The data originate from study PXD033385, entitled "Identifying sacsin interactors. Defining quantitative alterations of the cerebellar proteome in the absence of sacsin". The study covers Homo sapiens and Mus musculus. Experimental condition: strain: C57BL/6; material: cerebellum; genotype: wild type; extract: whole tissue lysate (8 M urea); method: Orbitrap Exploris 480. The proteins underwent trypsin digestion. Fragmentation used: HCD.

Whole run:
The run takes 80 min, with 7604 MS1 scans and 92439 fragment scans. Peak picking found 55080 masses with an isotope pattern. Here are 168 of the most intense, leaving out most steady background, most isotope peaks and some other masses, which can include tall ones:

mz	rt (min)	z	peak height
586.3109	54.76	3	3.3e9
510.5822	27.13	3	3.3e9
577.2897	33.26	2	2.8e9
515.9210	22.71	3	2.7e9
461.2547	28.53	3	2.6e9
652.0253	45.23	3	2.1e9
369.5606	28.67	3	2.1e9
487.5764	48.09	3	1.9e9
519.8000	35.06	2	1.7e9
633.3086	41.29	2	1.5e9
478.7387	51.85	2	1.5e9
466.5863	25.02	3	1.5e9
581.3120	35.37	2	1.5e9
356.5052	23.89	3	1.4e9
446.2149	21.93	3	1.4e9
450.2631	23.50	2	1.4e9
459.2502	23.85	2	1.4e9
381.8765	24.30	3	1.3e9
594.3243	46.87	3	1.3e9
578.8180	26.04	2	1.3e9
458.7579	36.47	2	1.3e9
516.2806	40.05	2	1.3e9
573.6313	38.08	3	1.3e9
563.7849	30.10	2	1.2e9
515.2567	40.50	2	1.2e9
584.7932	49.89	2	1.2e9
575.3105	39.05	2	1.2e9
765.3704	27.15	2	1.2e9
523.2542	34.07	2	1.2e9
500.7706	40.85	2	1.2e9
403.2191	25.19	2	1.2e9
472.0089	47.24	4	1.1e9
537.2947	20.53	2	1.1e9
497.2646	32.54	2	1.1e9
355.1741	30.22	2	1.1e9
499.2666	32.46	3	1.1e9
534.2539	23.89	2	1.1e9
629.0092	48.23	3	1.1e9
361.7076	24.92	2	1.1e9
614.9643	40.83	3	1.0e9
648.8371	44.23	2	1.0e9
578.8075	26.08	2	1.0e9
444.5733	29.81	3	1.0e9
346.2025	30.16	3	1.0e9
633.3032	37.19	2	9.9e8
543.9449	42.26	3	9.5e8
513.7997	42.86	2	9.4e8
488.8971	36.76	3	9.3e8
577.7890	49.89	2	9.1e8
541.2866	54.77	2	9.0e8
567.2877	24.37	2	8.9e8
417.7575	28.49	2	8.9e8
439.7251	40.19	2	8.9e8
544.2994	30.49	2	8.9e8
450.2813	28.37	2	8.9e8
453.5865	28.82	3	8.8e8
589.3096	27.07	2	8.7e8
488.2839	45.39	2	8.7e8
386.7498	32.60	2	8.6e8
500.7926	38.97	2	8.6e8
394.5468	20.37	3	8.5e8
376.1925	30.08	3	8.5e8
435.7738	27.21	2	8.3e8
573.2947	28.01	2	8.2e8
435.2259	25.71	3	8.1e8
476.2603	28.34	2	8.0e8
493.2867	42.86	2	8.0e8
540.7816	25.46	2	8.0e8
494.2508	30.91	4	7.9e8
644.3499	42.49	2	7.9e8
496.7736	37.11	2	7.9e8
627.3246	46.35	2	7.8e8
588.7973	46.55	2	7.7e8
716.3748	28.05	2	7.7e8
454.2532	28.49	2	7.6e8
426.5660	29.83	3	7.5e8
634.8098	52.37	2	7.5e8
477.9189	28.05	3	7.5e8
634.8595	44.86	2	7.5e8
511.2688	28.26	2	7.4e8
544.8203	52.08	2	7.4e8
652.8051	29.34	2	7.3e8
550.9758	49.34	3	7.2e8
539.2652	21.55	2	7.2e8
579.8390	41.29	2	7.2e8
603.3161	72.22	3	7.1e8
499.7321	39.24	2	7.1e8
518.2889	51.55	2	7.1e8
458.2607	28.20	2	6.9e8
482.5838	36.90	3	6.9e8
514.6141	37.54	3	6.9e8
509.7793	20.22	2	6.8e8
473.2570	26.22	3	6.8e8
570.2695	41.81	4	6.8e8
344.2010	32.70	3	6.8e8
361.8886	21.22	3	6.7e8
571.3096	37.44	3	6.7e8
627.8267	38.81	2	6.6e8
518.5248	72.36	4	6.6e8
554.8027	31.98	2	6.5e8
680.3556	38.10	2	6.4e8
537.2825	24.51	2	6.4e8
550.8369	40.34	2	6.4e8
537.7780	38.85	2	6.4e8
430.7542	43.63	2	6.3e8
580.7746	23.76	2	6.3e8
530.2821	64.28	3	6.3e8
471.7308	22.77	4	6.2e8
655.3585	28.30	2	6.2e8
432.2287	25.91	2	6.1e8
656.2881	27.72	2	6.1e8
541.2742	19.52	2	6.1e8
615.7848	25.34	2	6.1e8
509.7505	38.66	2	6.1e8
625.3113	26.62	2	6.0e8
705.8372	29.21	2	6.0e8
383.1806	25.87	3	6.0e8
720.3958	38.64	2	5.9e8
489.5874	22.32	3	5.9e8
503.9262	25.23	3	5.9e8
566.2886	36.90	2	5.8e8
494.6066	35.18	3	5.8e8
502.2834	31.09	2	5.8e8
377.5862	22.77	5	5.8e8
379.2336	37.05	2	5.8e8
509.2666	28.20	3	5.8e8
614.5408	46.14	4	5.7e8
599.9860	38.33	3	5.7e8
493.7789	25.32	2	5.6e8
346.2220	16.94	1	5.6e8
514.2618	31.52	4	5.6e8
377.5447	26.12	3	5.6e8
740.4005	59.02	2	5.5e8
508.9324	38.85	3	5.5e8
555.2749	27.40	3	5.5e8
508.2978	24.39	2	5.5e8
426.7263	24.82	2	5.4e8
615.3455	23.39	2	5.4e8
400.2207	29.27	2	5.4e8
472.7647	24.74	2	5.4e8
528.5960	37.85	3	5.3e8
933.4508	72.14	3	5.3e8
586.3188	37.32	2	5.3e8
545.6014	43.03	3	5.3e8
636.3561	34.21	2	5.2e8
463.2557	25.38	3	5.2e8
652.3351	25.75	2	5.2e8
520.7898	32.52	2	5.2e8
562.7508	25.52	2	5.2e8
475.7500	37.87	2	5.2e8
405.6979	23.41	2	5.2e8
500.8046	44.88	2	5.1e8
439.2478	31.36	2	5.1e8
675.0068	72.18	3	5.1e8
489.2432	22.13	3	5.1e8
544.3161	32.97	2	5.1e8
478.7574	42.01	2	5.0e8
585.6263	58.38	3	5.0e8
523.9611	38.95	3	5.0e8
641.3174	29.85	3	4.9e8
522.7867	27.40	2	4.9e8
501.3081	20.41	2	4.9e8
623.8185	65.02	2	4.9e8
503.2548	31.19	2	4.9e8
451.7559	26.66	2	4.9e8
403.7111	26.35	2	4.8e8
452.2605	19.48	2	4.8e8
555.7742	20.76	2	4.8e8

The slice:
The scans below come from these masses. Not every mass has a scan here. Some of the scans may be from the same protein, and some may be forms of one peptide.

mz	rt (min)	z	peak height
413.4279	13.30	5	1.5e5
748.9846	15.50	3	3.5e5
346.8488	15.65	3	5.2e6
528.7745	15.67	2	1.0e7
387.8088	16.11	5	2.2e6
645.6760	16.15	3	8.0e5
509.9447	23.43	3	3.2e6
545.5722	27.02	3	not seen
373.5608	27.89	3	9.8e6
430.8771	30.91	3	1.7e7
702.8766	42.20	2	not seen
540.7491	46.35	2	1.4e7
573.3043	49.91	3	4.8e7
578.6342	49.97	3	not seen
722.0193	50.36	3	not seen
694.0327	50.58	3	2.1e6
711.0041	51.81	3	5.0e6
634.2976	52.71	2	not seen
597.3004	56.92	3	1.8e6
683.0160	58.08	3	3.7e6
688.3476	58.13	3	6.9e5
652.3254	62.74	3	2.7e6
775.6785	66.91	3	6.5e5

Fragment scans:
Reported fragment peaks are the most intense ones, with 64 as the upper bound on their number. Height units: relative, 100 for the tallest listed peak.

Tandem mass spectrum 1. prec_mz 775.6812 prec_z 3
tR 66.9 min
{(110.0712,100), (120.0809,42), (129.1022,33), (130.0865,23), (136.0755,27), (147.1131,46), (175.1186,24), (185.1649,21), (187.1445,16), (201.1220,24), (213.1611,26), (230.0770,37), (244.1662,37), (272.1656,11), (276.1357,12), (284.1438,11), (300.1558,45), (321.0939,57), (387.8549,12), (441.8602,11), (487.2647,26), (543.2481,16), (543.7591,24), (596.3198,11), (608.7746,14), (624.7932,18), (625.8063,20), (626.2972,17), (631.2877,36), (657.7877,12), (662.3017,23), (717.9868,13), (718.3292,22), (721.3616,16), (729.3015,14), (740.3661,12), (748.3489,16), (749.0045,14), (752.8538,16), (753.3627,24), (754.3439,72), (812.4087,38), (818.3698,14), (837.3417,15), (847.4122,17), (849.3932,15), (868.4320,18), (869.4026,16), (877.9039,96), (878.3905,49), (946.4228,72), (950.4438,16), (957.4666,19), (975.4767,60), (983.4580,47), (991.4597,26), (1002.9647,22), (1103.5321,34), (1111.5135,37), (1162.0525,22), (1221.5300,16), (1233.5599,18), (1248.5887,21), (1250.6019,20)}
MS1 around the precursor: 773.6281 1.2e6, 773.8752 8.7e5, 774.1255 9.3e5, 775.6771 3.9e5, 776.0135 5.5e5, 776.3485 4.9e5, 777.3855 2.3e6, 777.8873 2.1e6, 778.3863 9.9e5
Marked peaks: 147.11 = y1 +K | 487.26 = y4 +GPW | 721.36 = y6 +SF | 868.43 = y7 +F | 983.46 = y8 +D | 1111.51 = y9 +Q | 1248.59 = y10 +H | 624.79 = y10²⁺ | 849.39 = y14²⁺ | 877.90 = y15²⁺ +G | 946.42 = y16²⁺ +H | 631.29 = y16³⁺ | 1002.96 = y17²⁺ +I | 321.09 = b2 +[Acetyl]-MM[Oxidation] | 729.30 = b12²⁺ | 129.10 = y1-H2O | 130.09 = y1-NH3 | 869.40 = y15-NH3²⁺ | 837.34 = b14-H2O²⁺ | 754.34 = precursor-CH4SO³⁺ | 110.07 = immonium H | 120.08 = immonium F
Leading candidate: [Acetyl]-MM[Oxidation]IHGFQSSHQDFSFGPWK
ID confidence: 75%
Also possible: [Acetyl]-M[Oxidation]MIHGFQSSHQDFSFGPWK, probability 20%
Positional isomers that this scan does not fully resolve.

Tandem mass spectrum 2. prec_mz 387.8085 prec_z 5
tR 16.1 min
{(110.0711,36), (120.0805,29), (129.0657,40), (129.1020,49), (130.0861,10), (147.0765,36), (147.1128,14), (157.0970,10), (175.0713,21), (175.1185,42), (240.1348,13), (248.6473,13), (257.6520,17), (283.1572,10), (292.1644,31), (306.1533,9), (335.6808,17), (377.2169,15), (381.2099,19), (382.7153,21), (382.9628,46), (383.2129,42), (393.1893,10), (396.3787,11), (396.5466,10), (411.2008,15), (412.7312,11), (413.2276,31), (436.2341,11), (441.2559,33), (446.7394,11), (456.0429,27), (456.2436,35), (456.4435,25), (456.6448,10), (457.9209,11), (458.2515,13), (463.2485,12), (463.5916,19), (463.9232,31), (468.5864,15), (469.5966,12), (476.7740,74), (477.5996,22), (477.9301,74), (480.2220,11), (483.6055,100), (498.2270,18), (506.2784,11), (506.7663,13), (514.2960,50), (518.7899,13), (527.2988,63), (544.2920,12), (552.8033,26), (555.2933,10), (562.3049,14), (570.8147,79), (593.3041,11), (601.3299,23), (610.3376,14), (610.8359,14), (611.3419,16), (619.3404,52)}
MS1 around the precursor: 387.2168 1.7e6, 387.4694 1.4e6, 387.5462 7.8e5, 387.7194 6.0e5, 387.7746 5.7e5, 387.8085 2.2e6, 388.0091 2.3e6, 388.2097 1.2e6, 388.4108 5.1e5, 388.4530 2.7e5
Marked peaks: 147.11 = y1 +K | 441.26 = y7²⁺ | 476.77 = y8²⁺ +A | 527.30 = y9²⁺ +T | 570.81 = y10²⁺ +S | 619.34 = y11²⁺ +P | 413.23 = y11³⁺ | 175.07 = b2 +SS | 498.23 = b5 +SVH | 129.10 = y1-H2O | 130.09 = y1-NH3 | 518.79 = y9-NH3²⁺ | 562.30 = y10-NH3²⁺ | 610.34 = y11-H2O²⁺ | 480.22 = b5-H2O | 147.08 = a2 | 411.20 = internal-SSVH | 110.07 = immonium H | 610.84 = y11-H2O²⁺ isotope | 611.34 = y11-H2O²⁺ 2nd isotope
Leading candidate: SSSVHSIPSTANRPNRPK
ID confidence: 90%
Also possible: n/a

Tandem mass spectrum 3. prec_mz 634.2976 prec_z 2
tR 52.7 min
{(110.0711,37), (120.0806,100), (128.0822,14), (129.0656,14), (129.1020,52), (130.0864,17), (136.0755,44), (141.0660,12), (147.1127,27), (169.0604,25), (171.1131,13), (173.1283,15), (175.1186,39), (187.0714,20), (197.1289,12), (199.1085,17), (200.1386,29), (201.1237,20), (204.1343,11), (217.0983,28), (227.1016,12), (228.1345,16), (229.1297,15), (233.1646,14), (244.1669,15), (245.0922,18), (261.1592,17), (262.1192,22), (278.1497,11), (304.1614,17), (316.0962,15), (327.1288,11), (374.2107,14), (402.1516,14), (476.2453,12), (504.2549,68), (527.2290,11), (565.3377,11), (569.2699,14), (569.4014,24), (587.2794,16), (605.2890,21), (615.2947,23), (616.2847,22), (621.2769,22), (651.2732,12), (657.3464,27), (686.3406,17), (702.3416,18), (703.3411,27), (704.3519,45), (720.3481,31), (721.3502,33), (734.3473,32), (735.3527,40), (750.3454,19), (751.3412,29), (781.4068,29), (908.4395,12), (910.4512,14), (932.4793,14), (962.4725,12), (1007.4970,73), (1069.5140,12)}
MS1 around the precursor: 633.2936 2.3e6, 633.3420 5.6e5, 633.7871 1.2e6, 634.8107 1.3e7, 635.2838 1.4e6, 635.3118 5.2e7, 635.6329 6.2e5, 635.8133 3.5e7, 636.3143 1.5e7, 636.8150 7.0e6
Marked peaks: nothing assigned
Leading candidate: unidentified

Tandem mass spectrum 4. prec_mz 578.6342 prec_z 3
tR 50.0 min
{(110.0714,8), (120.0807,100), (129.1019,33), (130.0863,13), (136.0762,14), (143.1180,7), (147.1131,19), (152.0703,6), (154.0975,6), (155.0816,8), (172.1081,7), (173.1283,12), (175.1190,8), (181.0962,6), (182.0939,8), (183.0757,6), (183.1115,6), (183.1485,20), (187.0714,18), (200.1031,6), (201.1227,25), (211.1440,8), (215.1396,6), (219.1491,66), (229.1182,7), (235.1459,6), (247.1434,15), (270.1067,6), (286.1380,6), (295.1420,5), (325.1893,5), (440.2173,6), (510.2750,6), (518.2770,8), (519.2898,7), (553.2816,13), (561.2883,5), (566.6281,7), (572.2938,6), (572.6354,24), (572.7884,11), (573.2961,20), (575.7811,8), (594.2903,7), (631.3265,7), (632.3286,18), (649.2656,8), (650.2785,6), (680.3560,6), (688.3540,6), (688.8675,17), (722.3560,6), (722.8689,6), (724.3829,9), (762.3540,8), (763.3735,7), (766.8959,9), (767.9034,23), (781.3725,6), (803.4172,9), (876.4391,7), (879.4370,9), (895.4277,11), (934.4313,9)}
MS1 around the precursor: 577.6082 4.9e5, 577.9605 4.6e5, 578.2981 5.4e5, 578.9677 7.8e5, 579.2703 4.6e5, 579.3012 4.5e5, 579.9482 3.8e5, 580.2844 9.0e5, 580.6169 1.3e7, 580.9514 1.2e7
Marked peaks: 175.12 = y1 +R | 879.44 = y7 | 440.22 = y7²⁺ | 518.28 = y8²⁺ +R | 575.78 = y9²⁺ +D | 632.33 = y10²⁺ +I | 688.87 = y11²⁺ +L | 724.38 = y12²⁺ +A | 767.90 = y13²⁺ +S | 803.42 = y14²⁺ +A | 200.10 = b2 +QA | 680.36 = y11-NH3²⁺ | 182.09 = b2-H2O | 183.08 = b2-NH3 | 270.11 = b3-NH3 | 172.11 = a2 | 572.64 = precursor-H2O³⁺ | 120.08 = immonium F
Leading candidate: QASALIDRP[Oxidation]APFFER
ID confidence: 35%
Also possible: QASALIDRPAP[Oxidation]FFER, probability 35%
Positional isomers that this scan does not fully resolve.

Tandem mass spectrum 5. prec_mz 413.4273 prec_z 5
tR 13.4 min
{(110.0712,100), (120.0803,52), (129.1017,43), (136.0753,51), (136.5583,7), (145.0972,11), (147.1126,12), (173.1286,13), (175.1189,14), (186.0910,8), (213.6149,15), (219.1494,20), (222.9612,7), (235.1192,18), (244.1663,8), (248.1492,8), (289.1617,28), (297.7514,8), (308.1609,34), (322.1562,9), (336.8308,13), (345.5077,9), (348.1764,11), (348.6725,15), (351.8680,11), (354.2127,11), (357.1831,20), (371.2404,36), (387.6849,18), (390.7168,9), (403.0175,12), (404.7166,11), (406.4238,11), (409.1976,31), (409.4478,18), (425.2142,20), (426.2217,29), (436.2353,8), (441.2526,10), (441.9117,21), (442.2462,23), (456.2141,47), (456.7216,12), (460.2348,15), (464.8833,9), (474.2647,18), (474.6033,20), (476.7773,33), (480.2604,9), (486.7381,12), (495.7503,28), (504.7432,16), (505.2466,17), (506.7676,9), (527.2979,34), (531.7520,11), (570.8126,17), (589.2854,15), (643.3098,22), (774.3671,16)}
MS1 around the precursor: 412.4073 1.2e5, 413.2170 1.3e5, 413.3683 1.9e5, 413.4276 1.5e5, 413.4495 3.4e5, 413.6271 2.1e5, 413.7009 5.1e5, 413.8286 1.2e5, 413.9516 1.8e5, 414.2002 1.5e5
Compared with scan 2, the neutral mass is about 128.09 Da heavier. Recurring here: that scan's y1, y7²⁺, y8²⁺, y9²⁺ and y10²⁺.
Marked peaks: 147.11 = y1 +K | 244.17 = y2 +P | 441.25 = y7²⁺ | 476.78 = y8²⁺ +A | 527.30 = y9²⁺ +T | 351.87 = y9³⁺ | 570.81 = y10²⁺ +S | 357.18 = b7²⁺ | 129.10 = y1-H2O | 348.18 = b7-H2O²⁺ | 348.67 = b7-NH3²⁺ | 404.72 = b8-H2O²⁺ | 110.07 = immonium H
Leading candidate: KSSSVHSIPSTANRPNRPK
ID confidence: 90%
Also possible: n/a
Another precursor seems to contribute: HRWYPHGQYHNR [z=4] - 175.12 = y1 | 289.16 = y2 | 426.22 = y3 | 589.29 = y4 | 643.31 = b4 | 774.37 = y6

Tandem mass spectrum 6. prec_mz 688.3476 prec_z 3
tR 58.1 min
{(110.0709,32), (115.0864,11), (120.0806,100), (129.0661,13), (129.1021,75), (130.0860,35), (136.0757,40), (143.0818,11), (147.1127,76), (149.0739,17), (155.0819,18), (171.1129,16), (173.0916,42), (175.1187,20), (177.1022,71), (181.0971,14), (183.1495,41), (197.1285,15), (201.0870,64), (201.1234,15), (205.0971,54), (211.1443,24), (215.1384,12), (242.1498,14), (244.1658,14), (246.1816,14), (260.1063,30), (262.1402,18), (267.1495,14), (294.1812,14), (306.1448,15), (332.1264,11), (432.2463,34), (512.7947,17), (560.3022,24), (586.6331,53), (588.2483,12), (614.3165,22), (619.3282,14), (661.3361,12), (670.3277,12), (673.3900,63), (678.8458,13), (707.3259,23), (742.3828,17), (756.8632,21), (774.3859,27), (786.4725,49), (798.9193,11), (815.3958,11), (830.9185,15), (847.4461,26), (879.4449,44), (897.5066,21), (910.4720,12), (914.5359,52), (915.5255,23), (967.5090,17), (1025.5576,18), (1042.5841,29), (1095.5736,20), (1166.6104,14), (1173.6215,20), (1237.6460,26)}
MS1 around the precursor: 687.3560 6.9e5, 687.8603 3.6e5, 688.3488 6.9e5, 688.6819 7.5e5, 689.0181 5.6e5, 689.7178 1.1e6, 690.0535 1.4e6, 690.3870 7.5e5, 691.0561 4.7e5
Marked peaks: 147.11 = y1 +K | 246.18 = y2 +V | 967.51 = y8 | 1095.57 = y9 +Q | 1166.61 = y10 +A | 1237.65 = y11 +A | 619.33 = y11²⁺ | 774.39 = y13²⁺ +YM[Oxidation] | 830.92 = y14²⁺ +L | 879.44 = y15²⁺ +P | 586.63 = y15³⁺ | 205.10 = b2 +GF | 306.14 = b3 +T | 129.10 = y1-H2O | 130.09 = y1-NH3 | 742.38 = y13-CH4SO²⁺ | 798.92 = y14-CH4SO²⁺ | 847.45 = y15-CH4SO²⁺ | 661.34 = b6-H2O | 177.10 = a2 | 110.07 = immonium H | 120.08 = immonium F | 136.08 = immonium Y
Leading candidate: GFTPLYM[Oxidation]AAQENHLEVVK
ID confidence: 99%
Also possible: n/a
Another precursor seems to contribute: AEMQQILQGLDK [z=2] - 201.09 = b2 | 262.14 = y2 | 332.13 = b3 | 432.25 = y4 | 560.30 = y5 | 673.39 = y6 | 786.47 = y7 | 1042.58 = y9 | 1173.62 = y10

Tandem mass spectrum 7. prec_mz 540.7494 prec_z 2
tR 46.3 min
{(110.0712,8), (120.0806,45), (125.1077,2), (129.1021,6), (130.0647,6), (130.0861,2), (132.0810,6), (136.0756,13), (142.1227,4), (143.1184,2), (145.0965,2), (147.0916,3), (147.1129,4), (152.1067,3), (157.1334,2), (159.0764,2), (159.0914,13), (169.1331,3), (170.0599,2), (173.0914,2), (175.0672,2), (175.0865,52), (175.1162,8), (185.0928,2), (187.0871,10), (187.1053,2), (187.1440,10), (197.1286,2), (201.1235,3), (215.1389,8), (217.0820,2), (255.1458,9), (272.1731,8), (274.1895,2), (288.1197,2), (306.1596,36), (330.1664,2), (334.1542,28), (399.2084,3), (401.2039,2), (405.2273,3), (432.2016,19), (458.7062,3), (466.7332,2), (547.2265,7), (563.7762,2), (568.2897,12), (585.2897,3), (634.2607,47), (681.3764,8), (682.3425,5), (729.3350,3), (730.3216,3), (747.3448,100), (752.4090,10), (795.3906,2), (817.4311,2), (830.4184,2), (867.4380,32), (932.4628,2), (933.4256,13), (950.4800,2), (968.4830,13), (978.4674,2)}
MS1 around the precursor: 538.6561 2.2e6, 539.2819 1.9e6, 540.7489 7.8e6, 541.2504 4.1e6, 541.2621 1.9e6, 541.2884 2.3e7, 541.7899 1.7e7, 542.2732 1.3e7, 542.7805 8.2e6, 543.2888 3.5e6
Marked peaks: 175.12 = y1 +R | 272.17 = y2 +P | 432.20 = y3 +C[Carbamidomethyl] | 547.23 = y4 +D | 634.26 = y5 +S | 747.34 = y6 +L | 933.43 = y7 +W | 334.15 = b2 +FW | 255.15 = y2-NH3 | 729.34 = y6-H2O | 730.32 = y6-NH3 | 458.71 = y7-NH3²⁺ | 306.16 = a2 | 201.12 = internal-LS | 120.08 = immonium F | 159.09 = immonium W
Leading candidate: FWLSDC[Carbamidomethyl]PR
ID confidence: 99%
Also possible: n/a
Another precursor seems to contribute: LTDALYMVR [z=2] - 215.14 = b2 | 274.19 = y2 | 330.17 = b3 | 401.20 = b4 | 405.23 = y3 | 568.29 = y4 | 681.38 = y5 | 752.41 = y6 | 867.44 = y7 | 968.48 = y8

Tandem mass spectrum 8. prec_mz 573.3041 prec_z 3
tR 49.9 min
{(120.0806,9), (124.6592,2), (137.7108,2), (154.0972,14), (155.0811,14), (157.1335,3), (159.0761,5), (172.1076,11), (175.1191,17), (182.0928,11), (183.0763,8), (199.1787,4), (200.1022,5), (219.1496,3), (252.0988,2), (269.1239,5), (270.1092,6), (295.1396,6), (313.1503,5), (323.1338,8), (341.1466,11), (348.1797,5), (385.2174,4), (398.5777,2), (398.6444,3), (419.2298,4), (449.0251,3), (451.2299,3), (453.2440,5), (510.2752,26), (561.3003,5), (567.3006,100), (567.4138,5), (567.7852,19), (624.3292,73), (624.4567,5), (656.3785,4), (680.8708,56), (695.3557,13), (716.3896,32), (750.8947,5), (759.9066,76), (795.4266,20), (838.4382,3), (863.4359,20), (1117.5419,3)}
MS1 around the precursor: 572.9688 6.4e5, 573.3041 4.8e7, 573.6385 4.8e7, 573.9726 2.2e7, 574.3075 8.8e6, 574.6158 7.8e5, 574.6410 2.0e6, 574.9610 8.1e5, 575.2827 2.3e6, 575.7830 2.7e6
Marked peaks: 175.12 = y1 +R | 451.23 = y3 +FE | 695.36 = y5 +PF | 348.18 = y5²⁺ | 863.44 = y7 +PA | 510.28 = y8²⁺ +R | 567.79 = y9²⁺ +D | 624.33 = y10²⁺ +I | 680.87 = y11²⁺ +L | 716.39 = y12²⁺ +A | 759.91 = y13²⁺ +S | 795.43 = y14²⁺ +A | 200.10 = b2 +QA | 1117.54 = y9-NH3 | 750.89 = y13-H2O²⁺ | 182.09 = b2-H2O | 183.08 = b2-NH3 | 269.12 = b3-H2O | 270.11 = b3-NH3 | 341.15 = b4-NH3 | 453.24 = b5-H2O | 838.44 = b8-NH3 | 419.23 = b8-H2O²⁺ | 172.11 = a2 | 567.30 = precursor-H2O³⁺ | 159.08 = internal-AS | 385.22 = internal-IDR | 120.08 = immonium F
Leading candidate: QASALIDRPAPFFER
ID confidence: 99%
Also possible: n/a

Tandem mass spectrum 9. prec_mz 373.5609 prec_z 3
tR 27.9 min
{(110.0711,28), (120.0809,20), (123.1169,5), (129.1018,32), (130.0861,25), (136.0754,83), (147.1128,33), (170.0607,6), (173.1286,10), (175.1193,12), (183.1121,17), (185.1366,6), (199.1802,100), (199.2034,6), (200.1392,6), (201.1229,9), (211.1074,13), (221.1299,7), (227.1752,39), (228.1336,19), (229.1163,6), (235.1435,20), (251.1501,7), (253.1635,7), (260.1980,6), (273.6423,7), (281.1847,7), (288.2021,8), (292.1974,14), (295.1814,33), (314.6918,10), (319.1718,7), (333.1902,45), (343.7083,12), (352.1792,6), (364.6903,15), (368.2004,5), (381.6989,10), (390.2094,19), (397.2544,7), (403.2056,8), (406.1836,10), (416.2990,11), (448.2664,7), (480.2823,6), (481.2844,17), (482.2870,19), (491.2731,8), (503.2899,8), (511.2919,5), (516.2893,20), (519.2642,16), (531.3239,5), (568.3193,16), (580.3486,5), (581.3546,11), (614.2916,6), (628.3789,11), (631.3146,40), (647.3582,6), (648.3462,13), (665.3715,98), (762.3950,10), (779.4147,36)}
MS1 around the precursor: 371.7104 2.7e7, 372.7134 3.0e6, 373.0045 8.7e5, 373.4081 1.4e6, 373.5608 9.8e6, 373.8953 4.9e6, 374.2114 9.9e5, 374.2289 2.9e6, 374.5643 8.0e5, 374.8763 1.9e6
Marked peaks: 147.11 = y1 +K | 260.20 = y2 +L | 397.25 = y3 +H | 511.29 = y4 +N | 568.32 = y5 +G | 665.37 = y6 +P | 333.19 = y6²⁺ | 779.41 = y7 +N | 390.21 = y7²⁺ | 503.29 = y9²⁺ +LI | 227.18 = b2 +IL | 129.10 = y1-H2O | 130.09 = y1-NH3 | 648.35 = y6-NH3 | 762.40 = y7-NH3 | 381.70 = y7-NH3²⁺ | 199.18 = a2 | 200.14 = internal-IN-CO | 228.13 = internal-IN | 251.15 = internal-HL | 406.18 = internal-PGNH | 519.26 = internal-PGNHL | 110.07 = immonium H
Leading candidate: ILINPGNHLK
ID confidence: 99%
Also possible: n/a

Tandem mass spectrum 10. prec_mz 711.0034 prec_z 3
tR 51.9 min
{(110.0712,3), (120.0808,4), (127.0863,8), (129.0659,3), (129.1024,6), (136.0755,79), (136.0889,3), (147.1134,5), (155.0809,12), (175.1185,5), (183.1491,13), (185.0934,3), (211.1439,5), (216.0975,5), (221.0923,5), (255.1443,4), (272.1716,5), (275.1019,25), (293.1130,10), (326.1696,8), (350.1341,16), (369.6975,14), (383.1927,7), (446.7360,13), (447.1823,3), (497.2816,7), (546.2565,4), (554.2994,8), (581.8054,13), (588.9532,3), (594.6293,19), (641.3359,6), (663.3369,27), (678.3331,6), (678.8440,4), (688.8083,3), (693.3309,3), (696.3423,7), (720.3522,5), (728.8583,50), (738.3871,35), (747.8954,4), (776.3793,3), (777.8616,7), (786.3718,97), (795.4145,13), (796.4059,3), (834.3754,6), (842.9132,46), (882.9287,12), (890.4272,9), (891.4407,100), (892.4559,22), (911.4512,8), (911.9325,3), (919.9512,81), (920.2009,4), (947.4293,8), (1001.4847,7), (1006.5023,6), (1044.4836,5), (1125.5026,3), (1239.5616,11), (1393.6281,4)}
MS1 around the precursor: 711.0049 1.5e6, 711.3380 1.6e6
Marked peaks: 175.12 = y1 +R | 272.17 = y2 +P | 497.28 = y4 +PQ | 554.30 = y5 +G | 641.34 = y6 +S | 738.39 = y7 +P | 369.70 = y7²⁺ | 795.41 = y8 +G | 892.46 = y9 +P | 446.74 = y9²⁺ | 1006.50 = y10 +N | 581.81 = y11²⁺ +R | 663.34 = y12²⁺ +Y | 728.86 = y13²⁺ +M | 786.37 = y14²⁺ +D | 842.91 = y15²⁺ +L | 891.44 = y16²⁺ +P | 594.63 = y16³⁺ | 919.95 = y17²⁺ +G | 1001.48 = y18²⁺ +Y | 293.11 = b2 +[Acetyl]-SY | 350.13 = b3 +G | 447.18 = b4 +P | 1125.50 = b9 | 1393.63 = b12 +NPG | 255.14 = y2-NH3 | 720.35 = y13-NH3²⁺ | 777.86 = y14-NH3²⁺ | 882.93 = y16-NH3²⁺ | 275.10 = b2-H2O | 127.09 = internal-GP-CO | 155.08 = internal-GP | 183.15 = internal-PL-CO | 185.09 = internal-PS | 211.14 = internal-PL | 221.09 = internal-YG | 326.17 = internal-PLD | 383.19 = internal-GPLD | 776.38 = internal-PLDMYR | 136.08 = immonium Y
Leading candidate: [Acetyl]-SYGPLDMYRNPGPSGPQPR
ID confidence: 99%
Also possible: n/a

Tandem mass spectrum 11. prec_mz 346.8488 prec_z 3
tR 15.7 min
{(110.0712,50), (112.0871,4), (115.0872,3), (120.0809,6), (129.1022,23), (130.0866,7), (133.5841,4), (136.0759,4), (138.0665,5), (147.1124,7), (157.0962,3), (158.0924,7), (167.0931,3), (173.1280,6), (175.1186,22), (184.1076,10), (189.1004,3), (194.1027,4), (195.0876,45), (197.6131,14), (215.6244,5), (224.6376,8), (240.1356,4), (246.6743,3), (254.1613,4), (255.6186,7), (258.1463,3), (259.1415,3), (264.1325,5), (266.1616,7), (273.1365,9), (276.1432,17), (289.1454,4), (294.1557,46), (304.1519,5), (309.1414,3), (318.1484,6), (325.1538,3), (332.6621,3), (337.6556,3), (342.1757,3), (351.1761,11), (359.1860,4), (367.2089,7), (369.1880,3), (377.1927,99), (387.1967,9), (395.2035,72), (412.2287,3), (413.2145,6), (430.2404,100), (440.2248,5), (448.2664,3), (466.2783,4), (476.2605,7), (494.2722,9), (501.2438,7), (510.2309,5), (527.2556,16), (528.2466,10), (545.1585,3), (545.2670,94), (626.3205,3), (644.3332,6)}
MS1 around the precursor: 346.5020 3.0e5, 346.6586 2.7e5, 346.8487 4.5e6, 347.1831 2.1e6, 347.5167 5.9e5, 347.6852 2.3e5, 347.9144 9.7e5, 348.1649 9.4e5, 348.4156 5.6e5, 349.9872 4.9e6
Marked peaks: 175.12 = y1 +R | 430.24 = y4 +AT[Dehydrated]T | 215.62 = y4²⁺ | 545.27 = y5 +D | 273.14 = y5²⁺ | 644.33 = y6 +V | 195.09 = b2 +HG | 294.16 = b3 +V | 395.20 = b4 +T | 494.27 = b5 +V | 158.09 = y1-NH3 | 259.14 = y2-NH3 | 342.18 = y3-NH3 | 412.23 = y4-H2O | 413.21 = y4-NH3 | 527.26 = y5-H2O | 264.13 = y5-H2O²⁺ | 626.32 = y6-H2O | 276.14 = b3-H2O | 377.19 = b4-H2O | 189.10 = b4-H2O²⁺ | 476.26 = b5-H2O | 167.09 = a2 | 266.16 = a3 | 367.21 = a4 | 466.28 = a5 | 129.10 = internal-GV-CO | 157.10 = internal-GV | 240.14 = internal-GVT-H2O | 258.15 = internal-GVT | 110.07 = immonium H | 112.09 = immonium R-NH3
Leading candidate: HGVTVDAT[Dehydrated]TR
ID confidence: 75%
Also possible: HGVTVDATT[Dehydrated]R, probability 15%
Positional isomers that this scan does not fully resolve.

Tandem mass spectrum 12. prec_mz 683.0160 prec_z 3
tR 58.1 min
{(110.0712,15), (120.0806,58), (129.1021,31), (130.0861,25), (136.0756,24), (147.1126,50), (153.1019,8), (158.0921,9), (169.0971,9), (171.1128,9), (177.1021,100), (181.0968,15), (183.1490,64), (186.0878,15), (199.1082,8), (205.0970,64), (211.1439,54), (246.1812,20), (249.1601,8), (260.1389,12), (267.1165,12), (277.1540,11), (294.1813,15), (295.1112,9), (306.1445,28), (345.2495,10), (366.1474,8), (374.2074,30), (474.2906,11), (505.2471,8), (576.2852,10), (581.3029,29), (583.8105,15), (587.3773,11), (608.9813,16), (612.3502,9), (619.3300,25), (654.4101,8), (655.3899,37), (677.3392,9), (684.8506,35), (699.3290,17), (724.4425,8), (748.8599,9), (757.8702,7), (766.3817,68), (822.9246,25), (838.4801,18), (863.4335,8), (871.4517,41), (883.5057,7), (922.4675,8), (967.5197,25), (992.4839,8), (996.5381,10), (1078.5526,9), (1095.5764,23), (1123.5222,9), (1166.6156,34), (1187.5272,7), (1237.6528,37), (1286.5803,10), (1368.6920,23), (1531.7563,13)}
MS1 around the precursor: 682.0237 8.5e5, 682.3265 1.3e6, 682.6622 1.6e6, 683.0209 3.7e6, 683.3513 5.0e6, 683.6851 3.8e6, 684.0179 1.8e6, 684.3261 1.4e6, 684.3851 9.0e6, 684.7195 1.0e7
Compared with scan 6, this peptide measures about 15.99 Da lighter. Recurring here: that scan's b3, y1, y2, y8, y9, y10, y11 and y11²⁺. Moved by the same mass, divided by the ion's charge: that scan's y13²⁺ to 766.38, y14²⁺ to 822.92, y15²⁺ to 871.45, y15³⁺ to 581.30.
Marked peaks: 147.11 = y1 +K | 246.18 = y2 +V | 345.25 = y3 +V | 474.29 = y4 +E | 587.38 = y5 +L | 838.48 = y7 +NH | 967.52 = y8 +E | 1095.58 = y9 +Q | 1166.62 = y10 +A | 583.81 = y10²⁺ | 1237.65 = y11 +A | 619.33 = y11²⁺ | 1368.69 = y12 +M | 684.85 = y12²⁺ | 1531.76 = y13 +Y | 766.38 = y13²⁺ | 822.92 = y14²⁺ +L | 871.45 = y15²⁺ +P | 581.30 = y15³⁺ | 205.10 = b2 +GF | 306.14 = b3 +T | 129.10 = y1-H2O | 130.09 = y1-NH3 | 1078.55 = y9-NH3 | 757.87 = y13-NH3²⁺ | 177.10 = a2 | 677.34 = precursor-NH3³⁺ | 171.11 = internal-TP-CO | 181.10 = internal-TP-H2O | 183.15 = internal-PL-CO | 199.11 = internal-TP | 211.14 = internal-PL | 249.16 = internal-LY-CO | 267.12 = internal-YM-CO | 277.15 = internal-LY | 295.11 = internal-YM | 366.15 = internal-YMA | 374.21 = internal-PLY | 505.25 = internal-PLYM | 576.29 = internal-PLYMA | 110.07 = immonium H | 120.08 = immonium F | 136.08 = immonium Y
Leading candidate: GFTPLYMAAQENHLEVVK
ID confidence: 99%
Also possible: n/a

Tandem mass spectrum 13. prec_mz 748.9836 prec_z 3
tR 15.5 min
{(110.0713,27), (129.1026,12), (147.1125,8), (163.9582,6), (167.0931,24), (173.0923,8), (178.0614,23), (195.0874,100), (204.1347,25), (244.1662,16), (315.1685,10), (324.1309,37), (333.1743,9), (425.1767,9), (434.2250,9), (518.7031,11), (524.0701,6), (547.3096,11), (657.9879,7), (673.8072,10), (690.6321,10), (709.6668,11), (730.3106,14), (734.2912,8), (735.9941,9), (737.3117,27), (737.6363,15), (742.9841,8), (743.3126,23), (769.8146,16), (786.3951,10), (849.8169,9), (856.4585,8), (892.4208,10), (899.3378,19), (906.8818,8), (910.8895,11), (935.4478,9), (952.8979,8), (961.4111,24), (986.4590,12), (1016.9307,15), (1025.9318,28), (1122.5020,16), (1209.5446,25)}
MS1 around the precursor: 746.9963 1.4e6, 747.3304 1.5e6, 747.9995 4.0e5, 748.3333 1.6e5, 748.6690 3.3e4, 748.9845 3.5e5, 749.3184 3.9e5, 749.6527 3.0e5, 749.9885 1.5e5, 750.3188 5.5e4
Marked peaks: 147.11 = y1 +K | 204.13 = y2 +G | 333.17 = y3 +E | 167.09 = y3²⁺ | 434.23 = y4 +T | 547.31 = y5 +L | 892.42 = y8 +NAC[Carbamidomethyl] | 1122.50 = y10 +TE | 1209.54 = y11 +S | 673.81 = y12²⁺ +H | 910.89 = y17²⁺ | 961.41 = y18²⁺ +T | 1025.93 = y19²⁺ +E | 195.09 = b2 +GH | 324.13 = b3 +E | 425.18 = b4 +T | 899.34 = b9 | 518.70 = b10²⁺ +H | 734.29 = b14²⁺ | 769.81 = b15²⁺ +A | 849.82 = b16²⁺ +C[Carbamidomethyl] | 129.10 = y1-H2O | 315.17 = y3-H2O | 952.90 = y18-NH3²⁺ | 1016.93 = y19-H2O²⁺ | 742.98 = precursor-H2O³⁺ | 743.31 = precursor-NH3³⁺ | 110.07 = immonium H
Leading candidate: GHETSGNTDHSTENAC[Carbamidomethyl]LTEGK
ID confidence: 99%
Also possible: n/a

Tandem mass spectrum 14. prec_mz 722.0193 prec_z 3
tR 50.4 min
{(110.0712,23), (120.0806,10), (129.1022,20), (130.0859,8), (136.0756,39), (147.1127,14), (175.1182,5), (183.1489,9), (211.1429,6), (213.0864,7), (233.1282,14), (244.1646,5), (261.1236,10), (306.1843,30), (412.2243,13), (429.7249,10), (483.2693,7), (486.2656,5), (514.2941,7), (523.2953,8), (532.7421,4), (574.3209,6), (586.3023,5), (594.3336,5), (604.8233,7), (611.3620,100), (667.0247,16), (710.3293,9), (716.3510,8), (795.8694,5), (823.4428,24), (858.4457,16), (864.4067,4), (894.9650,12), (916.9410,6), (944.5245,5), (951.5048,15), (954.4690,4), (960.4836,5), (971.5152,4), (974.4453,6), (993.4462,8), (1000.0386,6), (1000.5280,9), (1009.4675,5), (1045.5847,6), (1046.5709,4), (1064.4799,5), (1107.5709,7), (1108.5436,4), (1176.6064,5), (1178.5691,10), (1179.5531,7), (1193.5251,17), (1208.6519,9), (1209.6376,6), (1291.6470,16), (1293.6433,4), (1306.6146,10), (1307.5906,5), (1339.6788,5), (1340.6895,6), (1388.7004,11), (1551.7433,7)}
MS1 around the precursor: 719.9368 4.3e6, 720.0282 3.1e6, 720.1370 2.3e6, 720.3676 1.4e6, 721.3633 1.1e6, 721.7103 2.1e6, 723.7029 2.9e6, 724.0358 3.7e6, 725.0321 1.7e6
Marked peaks: 147.11 = y1 +K | 574.32 = y5 | 858.45 = y7 +HF | 429.72 = y7²⁺ | 971.52 = y8 +I | 486.27 = y8²⁺ | 586.30 = y10²⁺ +AE | 710.33 = b6 | 864.41 = b8 +PG | 993.45 = b9 +E | 1064.48 = b10 +A | 532.74 = b10²⁺ | 1193.53 = b11 +E | 1306.61 = b12 +I | 795.87 = b14²⁺ +HF | 916.94 = b16²⁺ +LE | 1009.47 = b18²⁺ +NA | 129.10 = y1-H2O | 130.09 = y1-NH3 | 1339.68 = y12-H2O | 716.35 = precursor-NH3³⁺ | 110.07 = immonium H | 120.08 = immonium F | 136.08 = immonium Y | 1340.69 = y12-H2O isotope
Leading candidate: TYRGMTPGEAEIHFLENAK
ID confidence: 99%
Also possible: n/a

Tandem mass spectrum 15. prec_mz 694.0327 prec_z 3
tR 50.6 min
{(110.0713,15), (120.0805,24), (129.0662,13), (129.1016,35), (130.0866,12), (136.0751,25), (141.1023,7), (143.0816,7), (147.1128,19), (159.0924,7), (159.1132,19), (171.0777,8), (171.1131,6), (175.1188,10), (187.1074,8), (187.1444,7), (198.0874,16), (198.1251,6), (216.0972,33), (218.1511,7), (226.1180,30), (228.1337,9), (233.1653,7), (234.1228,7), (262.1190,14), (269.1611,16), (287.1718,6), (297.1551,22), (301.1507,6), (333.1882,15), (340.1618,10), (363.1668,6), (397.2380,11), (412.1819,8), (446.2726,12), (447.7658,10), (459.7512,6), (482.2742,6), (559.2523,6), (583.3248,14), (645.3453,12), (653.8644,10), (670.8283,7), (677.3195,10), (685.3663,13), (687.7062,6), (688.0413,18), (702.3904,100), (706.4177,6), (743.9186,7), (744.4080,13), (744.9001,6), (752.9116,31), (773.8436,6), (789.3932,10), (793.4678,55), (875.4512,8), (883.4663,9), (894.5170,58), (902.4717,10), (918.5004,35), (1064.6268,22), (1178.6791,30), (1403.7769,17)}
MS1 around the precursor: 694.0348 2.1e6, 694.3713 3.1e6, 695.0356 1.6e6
Marked peaks: 175.12 = y1 +R | 333.19 = y3 +AS | 446.27 = y4 +I | 583.32 = y5 +H | 793.47 = y7 +PL | 397.24 = y7²⁺ | 894.52 = y8 +T | 447.77 = y8²⁺ | 1064.63 = y10 +GI | 1178.68 = y11 +N | 653.86 = y12²⁺ +Q | 1403.78 = y13 +P | 702.39 = y13²⁺ | 752.91 = y14²⁺ +T | 883.47 = y16²⁺ +NF | 129.07 = b2 +GA | 216.10 = b3 +S | 677.32 = b7 | 645.35 = y12-NH3²⁺ | 743.92 = y14-H2O²⁺ | 744.41 = y14-NH3²⁺ | 198.09 = b3-H2O | 297.16 = b4-H2O | 412.18 = b5-NH3 | 559.25 = b6-NH3 | 688.04 = precursor-H2O³⁺ | 159.11 = internal-SV-CO | 171.11 = internal-GI | 187.11 = internal-SV | 198.13 = internal-PQ-CO | 226.12 = internal-PQ | 234.12 = internal-NF-CO | 262.12 = internal-NF | 301.15 = internal-SVN | 340.16 = internal-PQN | 363.17 = internal-NFT | 110.07 = immonium H | 120.08 = immonium F
Leading candidate: GASVNFTPQNGITPLHIASR
ID confidence: 99%
Also possible: n/a

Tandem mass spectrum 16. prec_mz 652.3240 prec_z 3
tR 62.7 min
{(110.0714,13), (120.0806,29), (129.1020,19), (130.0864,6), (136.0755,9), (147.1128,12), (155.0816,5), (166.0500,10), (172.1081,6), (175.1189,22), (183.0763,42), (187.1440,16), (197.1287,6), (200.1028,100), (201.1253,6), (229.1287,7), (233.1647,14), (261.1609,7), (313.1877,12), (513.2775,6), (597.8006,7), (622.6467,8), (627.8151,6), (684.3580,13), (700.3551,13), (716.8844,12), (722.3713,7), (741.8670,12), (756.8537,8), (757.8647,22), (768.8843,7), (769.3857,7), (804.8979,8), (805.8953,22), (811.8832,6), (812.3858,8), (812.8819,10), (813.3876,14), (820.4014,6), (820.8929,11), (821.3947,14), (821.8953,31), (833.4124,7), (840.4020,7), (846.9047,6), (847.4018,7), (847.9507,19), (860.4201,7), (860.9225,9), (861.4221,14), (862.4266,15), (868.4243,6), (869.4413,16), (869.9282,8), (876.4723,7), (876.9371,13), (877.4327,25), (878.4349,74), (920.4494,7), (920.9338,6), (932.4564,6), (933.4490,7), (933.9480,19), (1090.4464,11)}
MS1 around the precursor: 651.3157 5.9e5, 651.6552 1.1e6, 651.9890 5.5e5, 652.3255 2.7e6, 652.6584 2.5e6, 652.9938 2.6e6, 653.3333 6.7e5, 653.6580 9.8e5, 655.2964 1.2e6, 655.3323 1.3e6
Marked peaks: 147.11 = y1 +K | 700.36 = y12²⁺ | 757.86 = y13²⁺ +D | 821.90 = y14²⁺ +Q | 878.43 = y15²⁺ +L | 200.10 = b2 +QA | 313.19 = b3 +L | 129.10 = y1-H2O | 130.09 = y1-NH3 | 812.88 = y14-H2O²⁺ | 813.39 = y14-NH3²⁺ | 869.44 = y15-H2O²⁺ | 869.93 = y15-NH3²⁺ | 183.08 = b2-NH3 | 172.11 = a2 | 201.13 = internal-LS | 136.08 = immonium Y
Leading candidate: QALQDLLSEYM[Dioxidation]NNAGKK
ID confidence: 30%
Also possible: n/a

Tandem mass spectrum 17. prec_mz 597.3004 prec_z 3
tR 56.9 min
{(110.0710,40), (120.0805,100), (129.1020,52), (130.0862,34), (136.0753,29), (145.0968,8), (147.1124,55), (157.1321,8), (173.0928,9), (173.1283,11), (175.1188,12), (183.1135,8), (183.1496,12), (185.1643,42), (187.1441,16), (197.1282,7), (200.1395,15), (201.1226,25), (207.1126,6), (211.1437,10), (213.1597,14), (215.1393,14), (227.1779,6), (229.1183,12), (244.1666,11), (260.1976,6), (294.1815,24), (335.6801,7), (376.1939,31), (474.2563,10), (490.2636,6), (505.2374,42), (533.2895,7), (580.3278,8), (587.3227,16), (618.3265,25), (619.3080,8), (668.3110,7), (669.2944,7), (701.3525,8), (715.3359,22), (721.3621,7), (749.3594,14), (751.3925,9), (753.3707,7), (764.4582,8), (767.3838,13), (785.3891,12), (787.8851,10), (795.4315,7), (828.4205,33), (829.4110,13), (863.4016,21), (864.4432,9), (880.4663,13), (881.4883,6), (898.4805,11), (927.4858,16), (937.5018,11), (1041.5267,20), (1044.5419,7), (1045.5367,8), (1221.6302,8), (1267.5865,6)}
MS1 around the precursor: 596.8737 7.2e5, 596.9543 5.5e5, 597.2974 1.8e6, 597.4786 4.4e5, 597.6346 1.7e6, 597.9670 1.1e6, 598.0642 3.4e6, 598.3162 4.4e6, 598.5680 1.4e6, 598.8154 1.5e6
Marked peaks: 175.12 = y1 +R | 376.19 = y4 +GSG | 505.24 = y5 +E | 749.36 = y7 +ML | 863.40 = y8 +N | 715.34 = b6 | 828.42 = b7 +I | 927.49 = b8 +V | 1041.53 = b9 +N | 829.41 = y15-H2O²⁺ | 200.14 = a2
Leading candidate: NIDRSEIVNMLEGSGR
ID confidence: 99%
Also possible: n/a

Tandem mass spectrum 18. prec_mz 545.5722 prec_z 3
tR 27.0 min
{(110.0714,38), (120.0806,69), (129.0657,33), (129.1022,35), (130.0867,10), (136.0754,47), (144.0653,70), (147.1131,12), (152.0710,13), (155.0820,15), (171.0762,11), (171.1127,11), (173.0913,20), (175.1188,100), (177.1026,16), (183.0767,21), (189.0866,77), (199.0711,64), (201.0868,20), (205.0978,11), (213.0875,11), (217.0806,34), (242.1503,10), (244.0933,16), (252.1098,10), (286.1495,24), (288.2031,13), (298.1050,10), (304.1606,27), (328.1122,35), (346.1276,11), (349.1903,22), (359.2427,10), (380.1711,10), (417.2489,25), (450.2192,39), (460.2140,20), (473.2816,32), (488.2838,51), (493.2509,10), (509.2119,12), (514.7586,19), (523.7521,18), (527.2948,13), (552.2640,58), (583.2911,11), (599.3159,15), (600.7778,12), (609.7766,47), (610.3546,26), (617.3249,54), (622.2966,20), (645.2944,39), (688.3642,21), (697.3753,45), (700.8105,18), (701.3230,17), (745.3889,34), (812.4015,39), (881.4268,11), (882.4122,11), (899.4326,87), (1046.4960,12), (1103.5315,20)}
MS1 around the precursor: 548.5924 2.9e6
Marked peaks: 175.12 = y1 +R | 288.20 = y2 +L | 359.24 = y3 +A | 473.28 = y4 +N | 697.38 = y6 +SH | 349.19 = y6²⁺ | 812.40 = y7 +D | 899.43 = y8 +S | 450.22 = y8²⁺ | 1046.50 = y9 +F | 523.75 = y9²⁺ | 1103.53 = y10 +G | 552.26 = y10²⁺ | 609.78 = y11²⁺ +N[Deamidated] | 645.29 = y12²⁺ +A | 217.08 = b2 +DT | 346.13 = b3 +E | 881.43 = y8-H2O | 882.41 = y8-NH3 | 600.78 = y11-H2O²⁺ | 700.81 = y13-H2O²⁺ | 199.07 = b2-H2O | 328.11 = b3-H2O | 189.09 = a2 | 173.09 = internal-EA-CO | 177.10 = internal-GF-CO | 183.08 = internal-EA-H2O | 201.09 = internal-EA | 205.10 = internal-GF | 244.09 = internal-AN[Deamidated]G | 252.11 = internal-HN | 110.07 = immonium H | 120.08 = immonium F
Leading candidate: DTEAN[Deamidated]GFSDSHNALR
ID confidence: 99%
Also possible: n/a

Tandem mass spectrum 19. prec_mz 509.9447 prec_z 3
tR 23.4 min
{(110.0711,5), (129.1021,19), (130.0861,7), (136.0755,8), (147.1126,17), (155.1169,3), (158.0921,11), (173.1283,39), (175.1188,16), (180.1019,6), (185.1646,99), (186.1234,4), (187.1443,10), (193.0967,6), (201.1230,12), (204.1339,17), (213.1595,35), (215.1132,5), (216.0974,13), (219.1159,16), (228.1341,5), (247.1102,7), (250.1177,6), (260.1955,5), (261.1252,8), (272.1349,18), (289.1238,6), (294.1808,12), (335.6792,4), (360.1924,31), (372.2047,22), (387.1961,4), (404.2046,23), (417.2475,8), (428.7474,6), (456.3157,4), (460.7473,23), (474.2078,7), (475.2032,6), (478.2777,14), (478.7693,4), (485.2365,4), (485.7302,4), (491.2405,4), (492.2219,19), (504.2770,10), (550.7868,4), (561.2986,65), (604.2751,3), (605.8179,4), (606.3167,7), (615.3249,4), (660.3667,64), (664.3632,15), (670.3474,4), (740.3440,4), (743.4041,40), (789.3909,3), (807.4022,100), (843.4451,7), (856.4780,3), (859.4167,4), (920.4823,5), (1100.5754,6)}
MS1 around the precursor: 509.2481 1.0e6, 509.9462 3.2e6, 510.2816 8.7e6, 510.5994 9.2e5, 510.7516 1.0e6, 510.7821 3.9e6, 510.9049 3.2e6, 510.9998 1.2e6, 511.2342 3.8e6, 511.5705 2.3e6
Marked peaks: 147.11 = y1 +K | 260.20 = y2 +I | 456.32 = y4 +PV | 843.45 = y7 +EEE | 1100.58 = y9 +EK | 550.79 = y9²⁺ | 664.36 = y11²⁺ +VQ | 201.12 = b2 +TV | 129.10 = y1-H2O | 130.09 = y1-NH3 | 605.82 = y10-H2O²⁺ | 606.32 = y10-NH3²⁺ | 173.13 = a2 | 504.28 = precursor-NH3³⁺
Leading candidate: TVVQEKEEEPVIK
ID confidence: 90%
Also possible: n/a
Another precursor seems to contribute: VIM[Oxidation]VGSGGVGK [z=2] - 204.13 = y2 | 213.16 = b2 | 360.19 = b3 | 417.25 = y5 | 561.30 = y7 | 660.37 = y8 | 807.40 = y9 | 920.48 = y10

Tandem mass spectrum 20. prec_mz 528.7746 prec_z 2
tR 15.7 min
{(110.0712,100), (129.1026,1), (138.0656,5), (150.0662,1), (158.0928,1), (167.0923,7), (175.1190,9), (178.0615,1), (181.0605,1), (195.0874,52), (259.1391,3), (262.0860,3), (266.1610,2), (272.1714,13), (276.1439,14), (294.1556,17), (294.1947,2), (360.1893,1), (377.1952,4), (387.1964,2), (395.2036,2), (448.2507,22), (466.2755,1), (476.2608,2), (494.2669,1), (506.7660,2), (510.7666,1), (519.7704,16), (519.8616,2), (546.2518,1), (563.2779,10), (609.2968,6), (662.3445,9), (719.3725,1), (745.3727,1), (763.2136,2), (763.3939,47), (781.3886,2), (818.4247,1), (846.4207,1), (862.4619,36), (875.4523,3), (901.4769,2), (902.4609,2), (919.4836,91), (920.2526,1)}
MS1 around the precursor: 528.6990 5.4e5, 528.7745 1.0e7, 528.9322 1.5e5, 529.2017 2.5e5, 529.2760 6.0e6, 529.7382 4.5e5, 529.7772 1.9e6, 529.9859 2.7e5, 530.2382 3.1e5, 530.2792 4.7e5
Marked peaks: 175.12 = y1 +R | 448.25 = y4 +ATT | 563.28 = y5 +D | 662.34 = y6 +V | 763.39 = y7 +T | 862.46 = y8 +V | 919.48 = y9 +G | 195.09 = b2 +HG | 294.16 = b3 +V | 395.20 = b4 +T | 494.27 = b5 +V | 609.30 = b6 +D | 781.39 = b8 +AT | 158.09 = y1-NH3 | 259.14 = y2-NH3 | 360.19 = y3-NH3 | 546.25 = y5-NH3 | 901.48 = y9-H2O | 902.46 = y9-NH3 | 276.14 = b3-H2O | 377.20 = b4-H2O | 476.26 = b5-H2O | 167.09 = a2 | 266.16 = a3 | 466.28 = a5 | 519.77 = precursor-H2O²⁺ | 110.07 = immonium H
Leading candidate: HGVTVDATTR
ID confidence: 99%
Also possible: n/a

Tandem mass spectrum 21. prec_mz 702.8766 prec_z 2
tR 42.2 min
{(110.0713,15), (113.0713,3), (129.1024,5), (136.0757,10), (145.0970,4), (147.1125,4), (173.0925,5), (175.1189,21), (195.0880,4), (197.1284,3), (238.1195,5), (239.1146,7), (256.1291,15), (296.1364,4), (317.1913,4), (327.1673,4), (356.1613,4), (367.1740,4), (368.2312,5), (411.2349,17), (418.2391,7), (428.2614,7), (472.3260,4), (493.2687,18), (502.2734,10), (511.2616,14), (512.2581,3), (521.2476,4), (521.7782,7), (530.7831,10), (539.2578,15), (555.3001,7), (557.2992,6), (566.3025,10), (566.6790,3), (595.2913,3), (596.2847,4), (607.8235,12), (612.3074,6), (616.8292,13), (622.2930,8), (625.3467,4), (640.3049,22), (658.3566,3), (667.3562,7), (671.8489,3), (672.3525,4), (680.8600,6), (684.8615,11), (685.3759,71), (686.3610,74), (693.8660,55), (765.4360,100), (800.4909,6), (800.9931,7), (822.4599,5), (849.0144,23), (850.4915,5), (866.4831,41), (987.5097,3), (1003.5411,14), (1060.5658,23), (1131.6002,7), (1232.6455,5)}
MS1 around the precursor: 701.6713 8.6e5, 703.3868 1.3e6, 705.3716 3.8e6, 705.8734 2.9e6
Marked peaks: 175.12 = y1 +R | 317.19 = y3 +AA | 418.24 = y4 +T | 555.30 = y5 +H | 765.44 = y7 +PL | 866.48 = y8 +T | 1003.54 = y9 +H | 502.27 = y9²⁺ | 1060.57 = y10 +G | 530.78 = y10²⁺ | 1131.60 = y11 +A | 566.30 = y11²⁺ | 1232.65 = y12 +T | 616.83 = y12²⁺ | 667.36 = y13²⁺ +T | 173.09 = b2 +AT | 539.26 = b6 | 640.30 = b7 +T | 987.51 = b10 +PLH | 493.27 = y9-H2O²⁺ | 521.78 = y10-H2O²⁺ | 557.30 = y11-H2O²⁺ | 607.82 = y12-H2O²⁺ | 256.13 = b3-H2O | 327.17 = b4-H2O | 521.25 = b6-H2O | 622.29 = b7-H2O | 145.10 = a2 | 511.26 = a6 | 612.31 = a7 | 693.87 = precursor-H2O²⁺ | 195.09 = internal-GH | 239.11 = internal-HT | 296.14 = internal-GHT | 367.17 = internal-TAGH | 110.07 = immonium H
Leading candidate: ATTAGHTPLHTAAR
ID confidence: 90%
Also possible: n/a

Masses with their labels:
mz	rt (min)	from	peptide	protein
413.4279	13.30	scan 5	KSSSVHSIPSTANRPNRPK	Kcnma1
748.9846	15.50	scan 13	GHETSGNTDHSTENAC[Carbamidomethyl]LTEGK	Tecpr1
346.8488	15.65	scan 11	HGVTVDAT[Dehydrated]TR (site uncertain)	Ank1
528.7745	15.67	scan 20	HGVTVDATTR	Ank1
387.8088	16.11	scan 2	SSSVHSIPSTANRPNRPK	Kcnma1
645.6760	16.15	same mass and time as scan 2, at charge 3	SSSVHSIPSTANRPNRPK	Kcnma1
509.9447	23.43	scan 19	TVVQEKEEEPVIK	Atg2b
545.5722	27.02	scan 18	DTEAN[Deamidated]GFSDSHNALR	Nup210
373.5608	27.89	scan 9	ILINPGNHLK	Kcnma1
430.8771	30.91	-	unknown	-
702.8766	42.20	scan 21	ATTAGHTPLHTAAR	Ank1
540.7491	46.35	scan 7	FWLSDC[Carbamidomethyl]PR	Ank1
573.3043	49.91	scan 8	QASALIDRPAPFFER	Epb41l1
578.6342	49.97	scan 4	QASALIDRP[Oxidation]APFFER (only a guess)	Epb41l1, if the peptide is right
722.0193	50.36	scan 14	TYRGMTPGEAEIHFLENAK	Epb41l1
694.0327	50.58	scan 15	GASVNFTPQNGITPLHIASR	Ank1
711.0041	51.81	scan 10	[Acetyl]-SYGPLDMYRNPGPSGPQPR	Stx12
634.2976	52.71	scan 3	unknown	-
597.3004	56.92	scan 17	NIDRSEIVNMLEGSGR	Ank1
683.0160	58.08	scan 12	GFTPLYMAAQENHLEVVK	Ank1 (or a close relative)
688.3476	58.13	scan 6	GFTPLYM[Oxidation]AAQENHLEVVK	Ank1 (or a close relative)
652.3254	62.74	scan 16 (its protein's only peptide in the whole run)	QALQDLLSEYM[Dioxidation]NNAGKK (only a guess)	CTNNA3, if the peptide is right (rests on one peptide)
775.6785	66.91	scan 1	[Acetyl]-MM[Oxidation]IHGFQSSHQDFSFGPWK (site uncertain)	Tiprl

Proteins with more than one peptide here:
- Scans 2, 5 and 9: 3 peptides of Calcium-activated potassium channel subunit alpha-1 (Kcnma1, Q08460). These scans cover residues 648-657 and 1175-1193 of its 1209 residues.
- Scans 6, 7, 11, 12, 15, 17, 20 and 21: 6 peptides of Ankyrin-1 (Ank1, Q02357). These scans cover residues 107-124, 225-244, 495-508, 686-695, 1207-1214 and 1469-1484 of its 1862 residues. 1 of the peptides could also come from a close relative.
- Scans 8 and 14: 2 peptides of Band 4.1-like protein 1 (Epb41l1, Q9Z2H5). These scans cover residues 260-278 and 405-419 of its 879 residues. Scan 4 may belong here too.